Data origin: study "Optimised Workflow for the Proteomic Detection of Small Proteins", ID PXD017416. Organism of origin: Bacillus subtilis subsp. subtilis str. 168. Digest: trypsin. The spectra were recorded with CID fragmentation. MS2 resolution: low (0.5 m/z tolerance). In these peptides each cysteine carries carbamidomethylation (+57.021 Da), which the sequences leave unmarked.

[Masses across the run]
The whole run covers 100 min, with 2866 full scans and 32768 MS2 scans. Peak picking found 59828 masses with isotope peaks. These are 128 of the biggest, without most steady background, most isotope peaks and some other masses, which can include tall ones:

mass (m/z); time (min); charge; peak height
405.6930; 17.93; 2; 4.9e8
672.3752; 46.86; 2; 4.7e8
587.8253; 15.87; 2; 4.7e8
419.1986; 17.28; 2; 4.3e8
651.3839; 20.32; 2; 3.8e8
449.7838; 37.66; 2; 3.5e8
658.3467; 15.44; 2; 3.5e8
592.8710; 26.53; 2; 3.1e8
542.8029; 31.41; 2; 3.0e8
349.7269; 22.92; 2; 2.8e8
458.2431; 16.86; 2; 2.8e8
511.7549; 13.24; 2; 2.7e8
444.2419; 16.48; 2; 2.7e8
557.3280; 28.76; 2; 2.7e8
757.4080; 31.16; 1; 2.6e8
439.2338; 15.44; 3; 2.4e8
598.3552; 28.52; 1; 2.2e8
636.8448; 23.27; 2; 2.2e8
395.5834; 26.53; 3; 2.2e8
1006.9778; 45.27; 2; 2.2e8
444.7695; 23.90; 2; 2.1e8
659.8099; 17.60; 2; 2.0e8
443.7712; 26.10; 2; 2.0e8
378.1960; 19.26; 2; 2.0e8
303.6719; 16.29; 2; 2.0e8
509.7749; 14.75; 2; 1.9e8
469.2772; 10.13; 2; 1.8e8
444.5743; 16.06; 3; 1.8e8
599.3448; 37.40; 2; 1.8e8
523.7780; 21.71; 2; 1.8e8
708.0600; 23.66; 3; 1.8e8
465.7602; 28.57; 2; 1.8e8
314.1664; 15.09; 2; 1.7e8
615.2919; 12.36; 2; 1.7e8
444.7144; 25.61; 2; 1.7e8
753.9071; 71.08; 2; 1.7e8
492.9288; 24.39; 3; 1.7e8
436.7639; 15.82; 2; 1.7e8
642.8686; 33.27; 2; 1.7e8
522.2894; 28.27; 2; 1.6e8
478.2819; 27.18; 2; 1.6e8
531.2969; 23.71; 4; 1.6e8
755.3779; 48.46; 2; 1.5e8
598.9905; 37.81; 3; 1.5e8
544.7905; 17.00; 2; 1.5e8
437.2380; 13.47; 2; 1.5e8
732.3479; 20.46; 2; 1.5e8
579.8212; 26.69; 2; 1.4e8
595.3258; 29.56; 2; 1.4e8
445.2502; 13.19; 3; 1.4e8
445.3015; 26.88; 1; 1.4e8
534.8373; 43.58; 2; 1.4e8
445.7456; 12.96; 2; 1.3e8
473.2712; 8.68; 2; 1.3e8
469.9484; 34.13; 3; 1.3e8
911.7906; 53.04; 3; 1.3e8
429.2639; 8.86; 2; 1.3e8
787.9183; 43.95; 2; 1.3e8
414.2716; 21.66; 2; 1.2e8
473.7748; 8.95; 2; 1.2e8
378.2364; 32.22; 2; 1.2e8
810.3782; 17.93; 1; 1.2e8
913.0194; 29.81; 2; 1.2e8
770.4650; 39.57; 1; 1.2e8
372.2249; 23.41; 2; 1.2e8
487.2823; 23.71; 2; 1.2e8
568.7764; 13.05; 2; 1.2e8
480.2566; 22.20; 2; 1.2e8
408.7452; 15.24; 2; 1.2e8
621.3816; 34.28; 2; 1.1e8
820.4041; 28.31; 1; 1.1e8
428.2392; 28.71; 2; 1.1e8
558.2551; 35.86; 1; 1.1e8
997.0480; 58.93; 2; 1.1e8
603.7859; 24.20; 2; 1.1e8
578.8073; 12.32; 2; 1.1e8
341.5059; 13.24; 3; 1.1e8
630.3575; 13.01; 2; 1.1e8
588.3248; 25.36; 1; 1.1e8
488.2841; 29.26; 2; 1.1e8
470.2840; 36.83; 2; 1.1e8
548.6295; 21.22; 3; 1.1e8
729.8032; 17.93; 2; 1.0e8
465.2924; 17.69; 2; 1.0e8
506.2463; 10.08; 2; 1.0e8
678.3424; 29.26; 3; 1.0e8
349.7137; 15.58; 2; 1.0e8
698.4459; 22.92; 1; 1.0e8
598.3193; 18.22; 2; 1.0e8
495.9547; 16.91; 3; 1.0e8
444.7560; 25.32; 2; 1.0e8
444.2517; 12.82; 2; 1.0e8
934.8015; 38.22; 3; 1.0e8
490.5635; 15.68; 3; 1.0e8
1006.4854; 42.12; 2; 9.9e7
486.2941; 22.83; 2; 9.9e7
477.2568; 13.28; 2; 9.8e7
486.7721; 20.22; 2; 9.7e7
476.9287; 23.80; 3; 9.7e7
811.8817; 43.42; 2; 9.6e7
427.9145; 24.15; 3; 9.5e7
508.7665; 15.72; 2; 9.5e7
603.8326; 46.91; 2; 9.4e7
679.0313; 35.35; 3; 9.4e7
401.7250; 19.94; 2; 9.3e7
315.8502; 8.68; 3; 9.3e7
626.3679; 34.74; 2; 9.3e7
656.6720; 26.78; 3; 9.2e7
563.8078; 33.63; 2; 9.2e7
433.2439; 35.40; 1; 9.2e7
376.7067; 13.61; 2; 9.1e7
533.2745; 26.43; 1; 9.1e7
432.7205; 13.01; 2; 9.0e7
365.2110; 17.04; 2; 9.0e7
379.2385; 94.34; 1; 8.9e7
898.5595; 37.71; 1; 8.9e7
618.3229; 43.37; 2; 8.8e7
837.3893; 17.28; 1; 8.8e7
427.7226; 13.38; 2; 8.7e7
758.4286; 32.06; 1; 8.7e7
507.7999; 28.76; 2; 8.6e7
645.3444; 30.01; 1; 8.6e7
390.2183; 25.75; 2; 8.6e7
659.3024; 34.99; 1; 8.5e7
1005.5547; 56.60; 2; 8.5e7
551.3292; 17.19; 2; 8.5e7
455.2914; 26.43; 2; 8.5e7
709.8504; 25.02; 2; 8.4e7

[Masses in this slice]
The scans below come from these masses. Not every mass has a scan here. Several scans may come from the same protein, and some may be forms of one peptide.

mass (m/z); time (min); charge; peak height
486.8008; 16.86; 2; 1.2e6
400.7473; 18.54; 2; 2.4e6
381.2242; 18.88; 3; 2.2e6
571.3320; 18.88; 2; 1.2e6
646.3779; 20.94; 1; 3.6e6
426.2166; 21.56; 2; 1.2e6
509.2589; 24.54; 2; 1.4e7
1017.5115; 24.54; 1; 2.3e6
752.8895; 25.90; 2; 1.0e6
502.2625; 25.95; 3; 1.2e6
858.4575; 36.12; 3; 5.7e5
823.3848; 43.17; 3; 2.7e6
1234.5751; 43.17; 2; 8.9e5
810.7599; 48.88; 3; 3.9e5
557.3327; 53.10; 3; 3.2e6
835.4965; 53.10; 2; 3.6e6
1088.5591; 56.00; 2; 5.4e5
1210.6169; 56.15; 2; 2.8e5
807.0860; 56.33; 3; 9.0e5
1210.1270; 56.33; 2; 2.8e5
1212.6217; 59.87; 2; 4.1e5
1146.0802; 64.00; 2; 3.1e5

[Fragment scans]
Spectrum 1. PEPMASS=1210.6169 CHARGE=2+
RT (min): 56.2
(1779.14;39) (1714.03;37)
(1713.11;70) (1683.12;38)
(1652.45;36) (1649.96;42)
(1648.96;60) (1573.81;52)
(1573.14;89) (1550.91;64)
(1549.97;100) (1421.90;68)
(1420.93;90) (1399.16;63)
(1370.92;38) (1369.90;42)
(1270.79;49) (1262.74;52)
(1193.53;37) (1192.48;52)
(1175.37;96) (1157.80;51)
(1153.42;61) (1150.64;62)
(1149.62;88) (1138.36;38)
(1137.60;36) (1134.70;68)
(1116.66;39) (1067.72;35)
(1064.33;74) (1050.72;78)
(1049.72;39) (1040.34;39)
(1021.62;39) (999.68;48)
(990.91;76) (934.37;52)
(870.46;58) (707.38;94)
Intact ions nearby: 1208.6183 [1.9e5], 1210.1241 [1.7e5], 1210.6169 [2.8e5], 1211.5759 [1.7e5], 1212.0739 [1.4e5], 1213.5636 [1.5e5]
Annotated peaks:
y6	707.38
y9	1050.72
y10	1149.62
y11	1262.74
y13	1420.93
y14	1549.97
y15	1648.96
b8	870.46
b9	999.68
b11	1157.80
b12	1270.79
b13	1369.90
b16	1713.11
y10 13C	1150.64
b13 13C	1370.92
y13 13C	1421.90
y14 13C	1550.91
y15 13C	1649.96
b16 13C	1714.03
Sequence: AKDDVIEVEGTIVETLPNAMFK picked at isotope +1
Conf.: 30%
Runners-up: AKDDVIEVEGTIVETLPN(deam)AMFK [5%]

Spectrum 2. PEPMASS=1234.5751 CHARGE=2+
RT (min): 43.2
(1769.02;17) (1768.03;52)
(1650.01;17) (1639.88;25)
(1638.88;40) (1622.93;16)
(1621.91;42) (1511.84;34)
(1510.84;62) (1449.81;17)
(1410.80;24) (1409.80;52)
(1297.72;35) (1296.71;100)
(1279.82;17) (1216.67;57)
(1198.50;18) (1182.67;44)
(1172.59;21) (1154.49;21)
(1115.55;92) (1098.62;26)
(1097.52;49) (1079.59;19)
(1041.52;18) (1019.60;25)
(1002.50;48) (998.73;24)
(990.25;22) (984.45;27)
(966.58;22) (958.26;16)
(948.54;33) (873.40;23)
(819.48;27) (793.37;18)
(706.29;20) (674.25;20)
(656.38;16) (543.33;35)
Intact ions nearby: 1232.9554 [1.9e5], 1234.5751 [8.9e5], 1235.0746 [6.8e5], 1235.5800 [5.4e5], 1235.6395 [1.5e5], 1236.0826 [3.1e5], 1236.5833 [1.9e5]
Annotated peaks:
y4	543.33
y5	706.29
y6	819.48
y7	948.54
y8	1019.60
y9	1182.67
y10	1296.71
y11	1409.80
y12	1510.84
y13	1638.88
y14	1768.03
y16++	998.73
b11	1172.59
b13	1449.81
b10-H2O	1041.52
y10 13C	1297.72
y11 13C	1410.80
y12 13C	1511.84
y13 13C	1639.88
y14 13C	1769.02
Sequence: AGQTDDLEQTINYAELYHVCK
Conf.: 99%

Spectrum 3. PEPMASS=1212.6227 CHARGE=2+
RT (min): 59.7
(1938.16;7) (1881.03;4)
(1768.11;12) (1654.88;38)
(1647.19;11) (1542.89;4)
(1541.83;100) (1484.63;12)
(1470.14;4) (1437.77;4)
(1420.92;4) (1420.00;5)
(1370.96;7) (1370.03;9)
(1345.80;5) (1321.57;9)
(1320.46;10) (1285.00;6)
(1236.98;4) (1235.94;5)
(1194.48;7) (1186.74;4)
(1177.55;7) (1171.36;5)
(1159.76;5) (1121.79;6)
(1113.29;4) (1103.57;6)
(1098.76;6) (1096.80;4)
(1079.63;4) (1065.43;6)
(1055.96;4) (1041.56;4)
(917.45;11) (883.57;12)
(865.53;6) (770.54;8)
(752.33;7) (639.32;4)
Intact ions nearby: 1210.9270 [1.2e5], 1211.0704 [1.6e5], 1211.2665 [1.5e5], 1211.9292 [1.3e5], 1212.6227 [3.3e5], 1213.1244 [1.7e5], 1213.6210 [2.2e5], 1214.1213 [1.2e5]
Annotated peaks:
y7	917.45
y9	1103.57
y11	1345.80
y13	1541.83
y14	1654.88
y15	1768.11
y16	1881.03
y17	1938.16
b8	770.54
b9	883.57
b11	1079.63
b7-H2O	639.32
b8-H2O	752.33
b9-H2O	865.53
y13 13C	1542.89
Sequence: TADQAGLIIPVEISVYEDRSFT
Conf.: 90%

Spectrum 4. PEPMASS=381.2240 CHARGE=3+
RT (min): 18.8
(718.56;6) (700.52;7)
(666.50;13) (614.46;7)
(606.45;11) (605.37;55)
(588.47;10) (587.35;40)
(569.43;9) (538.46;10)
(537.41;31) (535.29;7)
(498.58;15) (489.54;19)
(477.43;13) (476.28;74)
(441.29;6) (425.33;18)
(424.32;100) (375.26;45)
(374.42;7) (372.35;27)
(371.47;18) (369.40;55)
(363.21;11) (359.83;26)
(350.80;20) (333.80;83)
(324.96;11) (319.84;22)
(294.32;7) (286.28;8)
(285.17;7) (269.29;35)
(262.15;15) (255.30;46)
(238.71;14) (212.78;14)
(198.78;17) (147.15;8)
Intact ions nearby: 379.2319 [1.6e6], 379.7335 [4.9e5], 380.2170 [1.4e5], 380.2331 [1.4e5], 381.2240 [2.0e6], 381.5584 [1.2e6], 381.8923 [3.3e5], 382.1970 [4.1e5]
Annotated peaks:
y1	147.15
y2	262.15
y3	375.26
y4	476.28
y4++	238.71
y5	605.37
y6	718.56
y6++	359.83
b4	424.32
b4++	212.78
b5	537.41
b5++	269.29
b6	666.50
b6++	333.80
b9++	498.58
y5-H2O++	294.32
y6-H2O	700.52
y6-H2O++	350.80
b6-H2O++	324.96
b9-H2O++	489.54
b4 13C	425.33
y4 13C	477.43
b5 13C	538.46
y5 13C	606.45
Sequence: PRAVIETLDK
Conf.: 99%

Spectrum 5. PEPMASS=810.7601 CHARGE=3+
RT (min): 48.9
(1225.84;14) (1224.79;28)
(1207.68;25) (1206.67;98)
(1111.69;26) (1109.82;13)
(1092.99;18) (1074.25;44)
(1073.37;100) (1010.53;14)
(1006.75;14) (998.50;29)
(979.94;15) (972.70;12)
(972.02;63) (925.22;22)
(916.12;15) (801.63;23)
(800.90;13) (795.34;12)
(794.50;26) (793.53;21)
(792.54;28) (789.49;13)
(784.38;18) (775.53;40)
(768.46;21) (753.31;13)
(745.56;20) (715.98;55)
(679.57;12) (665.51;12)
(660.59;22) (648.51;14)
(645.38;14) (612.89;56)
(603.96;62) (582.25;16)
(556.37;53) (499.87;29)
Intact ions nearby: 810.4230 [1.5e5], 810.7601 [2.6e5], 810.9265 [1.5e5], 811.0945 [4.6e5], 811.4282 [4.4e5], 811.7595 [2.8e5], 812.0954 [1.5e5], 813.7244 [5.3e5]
Annotated peaks:
y4	582.25
y6	768.46
y8	1010.53
y10	1206.67
y11++	660.59
b10	998.50
b10++	499.87
b11	1111.69
b11++	556.37
b12	1224.79
b12++	612.89
b15++	775.53
b18++	925.22
b19++	1006.75
b18-H2O++	916.12
y10++ or b12-H2O++	603.96
y10 13C	1207.68
b12 13C	1225.84
Sequence: NARTADQAGLIIPVEISVYEDR
Conf.: 90%

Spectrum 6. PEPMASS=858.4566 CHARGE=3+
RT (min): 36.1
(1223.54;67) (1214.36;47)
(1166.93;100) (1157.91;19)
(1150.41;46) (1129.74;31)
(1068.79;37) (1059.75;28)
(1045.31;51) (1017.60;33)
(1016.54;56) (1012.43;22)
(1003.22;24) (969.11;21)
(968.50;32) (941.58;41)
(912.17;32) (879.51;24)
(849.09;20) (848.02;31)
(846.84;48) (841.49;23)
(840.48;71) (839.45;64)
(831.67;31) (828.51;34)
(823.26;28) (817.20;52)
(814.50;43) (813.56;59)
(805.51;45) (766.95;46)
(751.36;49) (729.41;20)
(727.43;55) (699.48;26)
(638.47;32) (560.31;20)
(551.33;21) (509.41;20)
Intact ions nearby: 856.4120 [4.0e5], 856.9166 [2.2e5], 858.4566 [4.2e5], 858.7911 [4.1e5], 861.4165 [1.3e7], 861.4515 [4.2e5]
Annotated peaks:
y4	551.33
y5	638.47
y6	751.36
y7	879.51
y8	1016.54
y9	1129.74
y15++	817.20
y19++	1045.31
y22++	1166.93
y23++	1223.54
b7	699.48
b8	828.51
b9	941.58
b18++	912.17
b19++	968.50
b20++	1012.43
b21++	1068.79
b22++	1150.41
b23++	1214.36
y22-H2O++	1157.91
b20-H2O++	1003.22
b21-H2O++	1059.75
y8 13C	1017.60
Sequence: KLGADTIEIGTGNSSIHQLSLYQK
Conf.: 99%

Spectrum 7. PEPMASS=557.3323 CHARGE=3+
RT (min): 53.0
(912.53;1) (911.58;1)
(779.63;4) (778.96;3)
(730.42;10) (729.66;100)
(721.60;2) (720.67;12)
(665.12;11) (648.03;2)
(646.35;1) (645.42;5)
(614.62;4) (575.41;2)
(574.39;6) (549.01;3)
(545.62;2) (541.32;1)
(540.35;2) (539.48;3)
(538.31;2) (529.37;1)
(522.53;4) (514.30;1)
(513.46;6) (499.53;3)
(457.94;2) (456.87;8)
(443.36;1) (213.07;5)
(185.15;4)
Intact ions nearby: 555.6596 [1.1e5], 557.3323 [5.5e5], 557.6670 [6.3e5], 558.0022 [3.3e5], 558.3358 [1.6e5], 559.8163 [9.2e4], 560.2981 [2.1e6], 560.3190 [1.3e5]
Annotated peaks:
y6	574.39
y7	645.42
y10++	522.53
y12++	614.62
y13++	665.12
y14++	729.66
y15++	778.96
b2	213.07
b8	912.53
b8++	456.87
y14-H2O++	720.67
b5-H2O	538.31
a2	185.15
y6 13C	575.41
y7 13C	646.35
Sequence: LVETLAERIAGTVLGK
Conf.: 99%

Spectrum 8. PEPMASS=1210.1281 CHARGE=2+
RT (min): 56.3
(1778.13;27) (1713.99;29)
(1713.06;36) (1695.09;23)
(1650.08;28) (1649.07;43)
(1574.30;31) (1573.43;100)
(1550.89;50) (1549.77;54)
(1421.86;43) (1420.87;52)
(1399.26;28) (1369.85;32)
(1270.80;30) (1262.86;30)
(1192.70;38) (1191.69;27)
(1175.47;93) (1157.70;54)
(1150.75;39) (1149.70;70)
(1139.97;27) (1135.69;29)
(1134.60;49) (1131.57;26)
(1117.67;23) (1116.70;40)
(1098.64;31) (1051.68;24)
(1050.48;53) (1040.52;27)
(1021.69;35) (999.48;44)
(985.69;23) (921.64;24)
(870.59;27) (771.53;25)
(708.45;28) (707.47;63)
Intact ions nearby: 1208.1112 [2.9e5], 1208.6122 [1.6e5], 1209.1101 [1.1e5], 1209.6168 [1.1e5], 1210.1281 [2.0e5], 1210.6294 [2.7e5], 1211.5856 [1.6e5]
Annotated peaks:
y6	707.47
y8	921.64
y9	1050.48
y10	1149.70
y11	1262.86
y13	1420.87
y14	1549.77
y15	1649.07
y16	1778.13
b7	771.53
b8	870.59
b9	999.48
b11	1157.70
b12	1270.80
b13	1369.85
b16	1713.06
b16-H2O	1695.09
y6 13C	708.45
y10 13C	1150.75
y13 13C	1421.86
y14 13C	1550.89
y15 13C	1650.08
b16 13C	1713.99
Sequence: AKDDVIEVEGTIVETLPNAMFK
Conf.: 90%

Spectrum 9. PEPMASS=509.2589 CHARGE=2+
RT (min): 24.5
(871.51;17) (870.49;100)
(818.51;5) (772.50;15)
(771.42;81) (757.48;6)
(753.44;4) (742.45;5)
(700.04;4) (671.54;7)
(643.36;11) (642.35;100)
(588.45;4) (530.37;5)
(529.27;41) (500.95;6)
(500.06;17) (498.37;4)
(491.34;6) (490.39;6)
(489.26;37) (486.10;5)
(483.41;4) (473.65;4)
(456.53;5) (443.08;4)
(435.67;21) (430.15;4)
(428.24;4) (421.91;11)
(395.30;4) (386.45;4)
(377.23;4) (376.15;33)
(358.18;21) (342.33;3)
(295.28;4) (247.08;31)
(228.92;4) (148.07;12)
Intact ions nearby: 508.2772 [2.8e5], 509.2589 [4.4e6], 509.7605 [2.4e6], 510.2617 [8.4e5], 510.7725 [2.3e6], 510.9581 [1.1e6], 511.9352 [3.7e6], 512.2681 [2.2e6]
Against scan 8, this peptide measures about 1401.74 Da lighter. Shared peaks include that scan's b7 and b8. Moved by the same mass: scan 8's y14 to 148.07 (y1 here), y15 to 247.08 (y2 here), y16 to 376.15 (y3 here).
Annotated peaks:
y1	148.07
y2	247.08
y3	376.15
y4	489.26
y5	588.45
y7	818.51
b4	430.15
b5	529.27
b6	642.35
b7	771.42
b8	870.49
b8++	435.67
y3-H2O	358.18
b7-H2O	753.44
precursor-H2O++	500.06
y3 13C	377.23
y4 13C	490.39
b5 13C	530.37
b6 13C	643.36
b7 13C	772.50
b8 13C	871.51
Sequence: AKDDVIEVE
Conf.: 99%

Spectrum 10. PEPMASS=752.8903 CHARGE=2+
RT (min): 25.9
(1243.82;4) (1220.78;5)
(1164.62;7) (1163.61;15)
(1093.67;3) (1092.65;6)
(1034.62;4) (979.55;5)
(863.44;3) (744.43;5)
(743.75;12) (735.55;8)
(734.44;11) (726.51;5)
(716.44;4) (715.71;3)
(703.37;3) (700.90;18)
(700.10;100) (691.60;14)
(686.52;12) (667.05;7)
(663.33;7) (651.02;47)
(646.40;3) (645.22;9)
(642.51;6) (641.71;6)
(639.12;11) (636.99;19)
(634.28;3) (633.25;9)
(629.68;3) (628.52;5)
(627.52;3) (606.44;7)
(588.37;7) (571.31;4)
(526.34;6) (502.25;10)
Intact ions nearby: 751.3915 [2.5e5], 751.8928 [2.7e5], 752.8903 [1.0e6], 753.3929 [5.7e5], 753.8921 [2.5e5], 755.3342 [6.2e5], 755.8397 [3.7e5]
Annotated peaks:
y5	526.34
y7	726.51
y10	1034.62
y12++	639.12
y13++	703.37
b6	642.51
b9	979.55
b10	1092.65
b12++	651.02
b13-H2O++	691.60
y11 or b11	1163.61
precursor-H2O++	743.75
b10 13C	1093.67
Sequence: VELENGHTVLAHVS
Conf.: 99%

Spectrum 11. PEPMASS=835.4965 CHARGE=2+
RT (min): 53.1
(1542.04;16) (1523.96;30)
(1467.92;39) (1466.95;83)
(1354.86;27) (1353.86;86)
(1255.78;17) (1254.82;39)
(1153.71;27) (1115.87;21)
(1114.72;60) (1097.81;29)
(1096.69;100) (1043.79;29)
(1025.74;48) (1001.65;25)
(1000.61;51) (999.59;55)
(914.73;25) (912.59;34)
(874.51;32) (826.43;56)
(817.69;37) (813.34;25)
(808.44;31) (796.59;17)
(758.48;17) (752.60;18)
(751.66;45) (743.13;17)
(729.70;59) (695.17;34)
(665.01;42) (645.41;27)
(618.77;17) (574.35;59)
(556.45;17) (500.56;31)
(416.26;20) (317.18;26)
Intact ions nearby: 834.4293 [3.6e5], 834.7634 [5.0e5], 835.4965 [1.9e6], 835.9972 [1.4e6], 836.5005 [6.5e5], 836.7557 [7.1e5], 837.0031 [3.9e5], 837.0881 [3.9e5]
The same neutral mass as scan 7, in a different charge state and at about the same time. Shared peaks include scan 7's b8, y6, y7, y13++ and y14++.
Annotated peaks:
y3	317.18
y4	416.26
y6	574.35
y7	645.41
y8	758.48
y9	914.73
y10	1043.79
y11	1114.72
y13++	665.01
y14++	729.70
b5	556.45
b8	912.59
b9	1025.74
b10	1096.69
b11	1153.71
b12	1254.82
b13	1353.86
b14	1466.95
b15	1523.96
precursor-H2O++	826.43
b10 13C	1097.81
y11 13C	1115.87
b12 13C	1255.78
b13 13C	1354.86
b14 13C	1467.92
Sequence: LVETLAERIAGTVLGK
Conf.: 99%

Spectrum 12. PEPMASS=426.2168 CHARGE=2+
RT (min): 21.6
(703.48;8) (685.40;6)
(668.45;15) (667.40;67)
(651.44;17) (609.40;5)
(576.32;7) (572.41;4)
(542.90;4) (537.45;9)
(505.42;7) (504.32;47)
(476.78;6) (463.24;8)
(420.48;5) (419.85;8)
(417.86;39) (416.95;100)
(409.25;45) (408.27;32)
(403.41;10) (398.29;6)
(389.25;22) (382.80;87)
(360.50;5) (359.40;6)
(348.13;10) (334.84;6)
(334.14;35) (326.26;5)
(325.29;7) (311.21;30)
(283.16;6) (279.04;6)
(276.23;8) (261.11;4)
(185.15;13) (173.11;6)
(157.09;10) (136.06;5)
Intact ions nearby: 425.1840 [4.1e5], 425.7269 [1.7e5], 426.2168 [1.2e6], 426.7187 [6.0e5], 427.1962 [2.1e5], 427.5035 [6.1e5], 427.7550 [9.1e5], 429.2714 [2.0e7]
Annotated peaks:
y2	276.23
y3	389.25
y4	504.32
y5	667.40
y5++	334.14
y6++	382.80
b2	185.15
b3	348.13
b4	463.24
b5	576.32
a2 or y1-H2O	157.09
precursor-H2O++	416.95
immonium Y	136.06
y4 13C	505.42
y5 13C	668.45
Sequence: SPYDLTR
Conf.: 99%

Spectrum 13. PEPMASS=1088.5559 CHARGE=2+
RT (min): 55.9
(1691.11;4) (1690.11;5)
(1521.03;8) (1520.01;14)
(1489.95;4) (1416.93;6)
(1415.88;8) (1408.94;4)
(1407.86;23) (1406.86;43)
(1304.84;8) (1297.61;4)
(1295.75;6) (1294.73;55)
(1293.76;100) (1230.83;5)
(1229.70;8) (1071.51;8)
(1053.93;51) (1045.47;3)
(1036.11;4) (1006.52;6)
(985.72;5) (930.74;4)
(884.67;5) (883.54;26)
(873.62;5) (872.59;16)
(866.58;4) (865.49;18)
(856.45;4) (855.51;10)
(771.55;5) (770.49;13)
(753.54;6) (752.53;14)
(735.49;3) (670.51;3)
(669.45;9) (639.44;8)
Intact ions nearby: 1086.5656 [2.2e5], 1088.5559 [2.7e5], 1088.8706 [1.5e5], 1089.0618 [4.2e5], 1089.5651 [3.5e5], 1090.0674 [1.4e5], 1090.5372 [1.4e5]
Compared with scan 3, this peptide measures about 248.13 Da lighter. Recurring here: that scan's b8 and b9. Shifted by that mass: scan 3's y7 to 669.45 (y5 here), y9 to 855.51 (y7 here), y13 to 1293.76 (y11 here), y14 to 1406.86 (y12 here), y15 to 1520.01 (y13 here).
Annotated peaks:
y5	669.45
y7	855.51
y11	1293.76
y12	1406.86
y13	1520.01
y15	1690.11
b8	770.49
b9	883.54
b7-H2O	639.44
b8-H2O	752.53
b9-H2O	865.49
b13-NH3	1304.84
b15-H2O	1489.95
y5 13C	670.51
b8 13C	771.55
y7 13C	856.45
b9 13C	884.67
y11 13C	1294.73
y12 13C	1407.86
y13 13C	1521.03
y15 13C	1691.11
Sequence: TADQAGLIIPVEISVYEDRS
Conf.: 90%

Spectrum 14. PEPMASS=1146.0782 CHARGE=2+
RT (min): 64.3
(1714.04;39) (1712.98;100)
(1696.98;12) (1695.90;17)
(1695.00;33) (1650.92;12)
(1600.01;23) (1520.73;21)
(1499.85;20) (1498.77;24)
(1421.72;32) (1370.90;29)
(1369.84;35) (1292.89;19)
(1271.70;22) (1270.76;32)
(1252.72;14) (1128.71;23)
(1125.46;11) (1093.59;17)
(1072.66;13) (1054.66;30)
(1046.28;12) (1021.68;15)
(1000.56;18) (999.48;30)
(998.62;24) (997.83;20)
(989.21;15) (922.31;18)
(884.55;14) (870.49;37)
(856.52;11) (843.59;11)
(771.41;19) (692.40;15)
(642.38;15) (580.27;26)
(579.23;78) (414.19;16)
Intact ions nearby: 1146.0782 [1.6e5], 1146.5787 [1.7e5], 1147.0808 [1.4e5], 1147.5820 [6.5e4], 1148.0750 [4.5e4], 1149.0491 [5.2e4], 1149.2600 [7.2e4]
Relative to scan 8, this peptide measures about 128.10 Da lighter. Recurring here: scan 8's b7, b8, b9, b12, b13 and b16. Shifted by that mass: scan 8's y6 to 579.23 (y5 here), y9 to 922.31 (y8 here), y10 to 1021.68 (y9 here), y13 to 1292.89 (y12 here), y14 to 1421.72 (y13 here).
Annotated peaks:
y5	579.23
y6	692.40
y8	922.31
y9	1021.68
y12	1292.89
y13	1421.72
y14	1520.73
b6	642.38
b7	771.41
b8	870.49
b9	999.48
b12	1270.76
b13	1369.84
b14	1498.77
b15	1600.01
b16	1712.98
b12-H2O	1252.72
b16-H2O	1695.00
y5 13C	580.27
b9 13C	1000.56
b12 13C	1271.70
b13 13C	1370.90
b14 13C	1499.85
b16 13C	1714.04
Sequence: AKDDVIEVEGTIVETLPNAMF
Conf.: 99%

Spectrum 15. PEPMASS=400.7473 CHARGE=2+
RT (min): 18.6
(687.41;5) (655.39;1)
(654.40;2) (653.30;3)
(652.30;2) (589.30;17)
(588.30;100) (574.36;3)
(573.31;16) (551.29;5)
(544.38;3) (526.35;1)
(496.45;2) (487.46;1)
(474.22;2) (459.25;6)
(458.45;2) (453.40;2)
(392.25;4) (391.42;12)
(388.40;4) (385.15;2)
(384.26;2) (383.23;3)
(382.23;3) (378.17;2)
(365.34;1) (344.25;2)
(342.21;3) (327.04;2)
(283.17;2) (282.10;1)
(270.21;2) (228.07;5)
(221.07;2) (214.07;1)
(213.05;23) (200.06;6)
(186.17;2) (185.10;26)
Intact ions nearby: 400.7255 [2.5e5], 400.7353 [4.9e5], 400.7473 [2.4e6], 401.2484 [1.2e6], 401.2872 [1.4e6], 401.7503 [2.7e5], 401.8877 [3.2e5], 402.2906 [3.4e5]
Annotated peaks:
y3	388.40
y4	459.25
y5	588.30
y6	687.41
b2	213.05
b3	342.21
b5	526.35
b6	654.40
a2	185.10
precursor-H2O++	391.42
y5 13C	589.30
b6 13C	655.39
Sequence: LVEALQK
Conf.: 99%

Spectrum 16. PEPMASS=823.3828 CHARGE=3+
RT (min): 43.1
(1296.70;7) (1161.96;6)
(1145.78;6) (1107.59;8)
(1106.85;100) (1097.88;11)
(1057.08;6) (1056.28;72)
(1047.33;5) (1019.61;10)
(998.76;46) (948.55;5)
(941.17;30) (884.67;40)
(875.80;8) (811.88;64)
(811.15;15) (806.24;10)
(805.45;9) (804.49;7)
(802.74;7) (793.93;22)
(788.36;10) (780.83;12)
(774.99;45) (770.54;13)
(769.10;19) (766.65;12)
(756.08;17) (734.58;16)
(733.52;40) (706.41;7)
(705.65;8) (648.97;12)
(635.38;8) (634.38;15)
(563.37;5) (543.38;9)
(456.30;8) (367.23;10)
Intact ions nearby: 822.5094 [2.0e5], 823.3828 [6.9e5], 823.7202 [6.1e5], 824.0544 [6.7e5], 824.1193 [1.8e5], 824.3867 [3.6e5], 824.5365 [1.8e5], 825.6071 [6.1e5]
The same neutral mass as scan 2, in a different charge state and at about the same time. Recurring here: scan 2's y4, y7, y8, y10 and y16++.
Annotated peaks:
y4	543.38
y7	948.55
y8	1019.61
y10	1296.70
y10++	648.97
y11++	705.65
y12++	756.08
y14++	884.67
y15++	941.17
y16++	998.76
y17++	1056.28
y18++	1106.85
y19+++	780.83
y13-H2O++	811.15
b5-NH3	456.30
Sequence: AGQTDDLEQTINYAELYHVCK
Conf.: 99%

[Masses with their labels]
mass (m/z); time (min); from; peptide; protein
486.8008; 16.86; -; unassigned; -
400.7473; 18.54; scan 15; LVEALQK; sufS
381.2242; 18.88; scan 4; PRAVIETLDK; sufS
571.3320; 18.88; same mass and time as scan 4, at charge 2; PRAVIETLDK; sufS
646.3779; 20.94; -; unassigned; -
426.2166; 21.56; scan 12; SPYDLTR; infA
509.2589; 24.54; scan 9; AKDDVIEVE; infA
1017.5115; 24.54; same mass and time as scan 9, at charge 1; AKDDVIEVE; infA
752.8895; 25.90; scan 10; VELENGHTVLAHVS; infA
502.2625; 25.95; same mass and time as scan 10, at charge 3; VELENGHTVLAHVS; infA
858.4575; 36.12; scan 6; KLGADTIEIGTGNSSIHQLSLYQK; yvbK
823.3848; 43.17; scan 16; AGQTDDLEQTINYAELYHVCK; folB
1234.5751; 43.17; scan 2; AGQTDDLEQTINYAELYHVCK; folB
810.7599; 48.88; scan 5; NARTADQAGLIIPVEISVYEDR; rplK
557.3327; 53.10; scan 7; LVETLAERIAGTVLGK; folB
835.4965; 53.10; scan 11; LVETLAERIAGTVLGK; folB
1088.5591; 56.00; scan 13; TADQAGLIIPVEISVYEDRS; rplK
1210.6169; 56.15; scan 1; AKDDVIEVEGTIVETLPNAMFK picked at isotope +1 (only a guess); infA, if the peptide is right
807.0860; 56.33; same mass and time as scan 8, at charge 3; AKDDVIEVEGTIVETLPNAMFK; infA
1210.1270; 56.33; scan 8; AKDDVIEVEGTIVETLPNAMFK; infA
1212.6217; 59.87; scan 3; TADQAGLIIPVEISVYEDRSFT; rplK
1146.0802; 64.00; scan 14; AKDDVIEVEGTIVETLPNAMF; infA

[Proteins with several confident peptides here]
- Scans 2, 7, 11 and 16: 2 peptides of Dihydroneopterin aldolase (folB, P28823). These scans cover residues 41-61 and 71-86 of its 120 residues.
- Scans 3, 5 and 13: 3 peptides of Large ribosomal subunit protein uL11 (rplK, Q06796). These scans cover residues 43-67 of its 141 residues.
- Scans 4 and 15: 2 peptides of Cysteine desulfurase SufS (sufS, O32164). These scans cover residues 34-43 and 391-397 of its 406 residues.
- Scans 8, 9, 10, 12 and 14: 5 peptides of Translation initiation factor IF-1 (infA, P20458). These scans cover residues 2-37 and 58-64 of its 72 residues. Scan 1 may belong here too.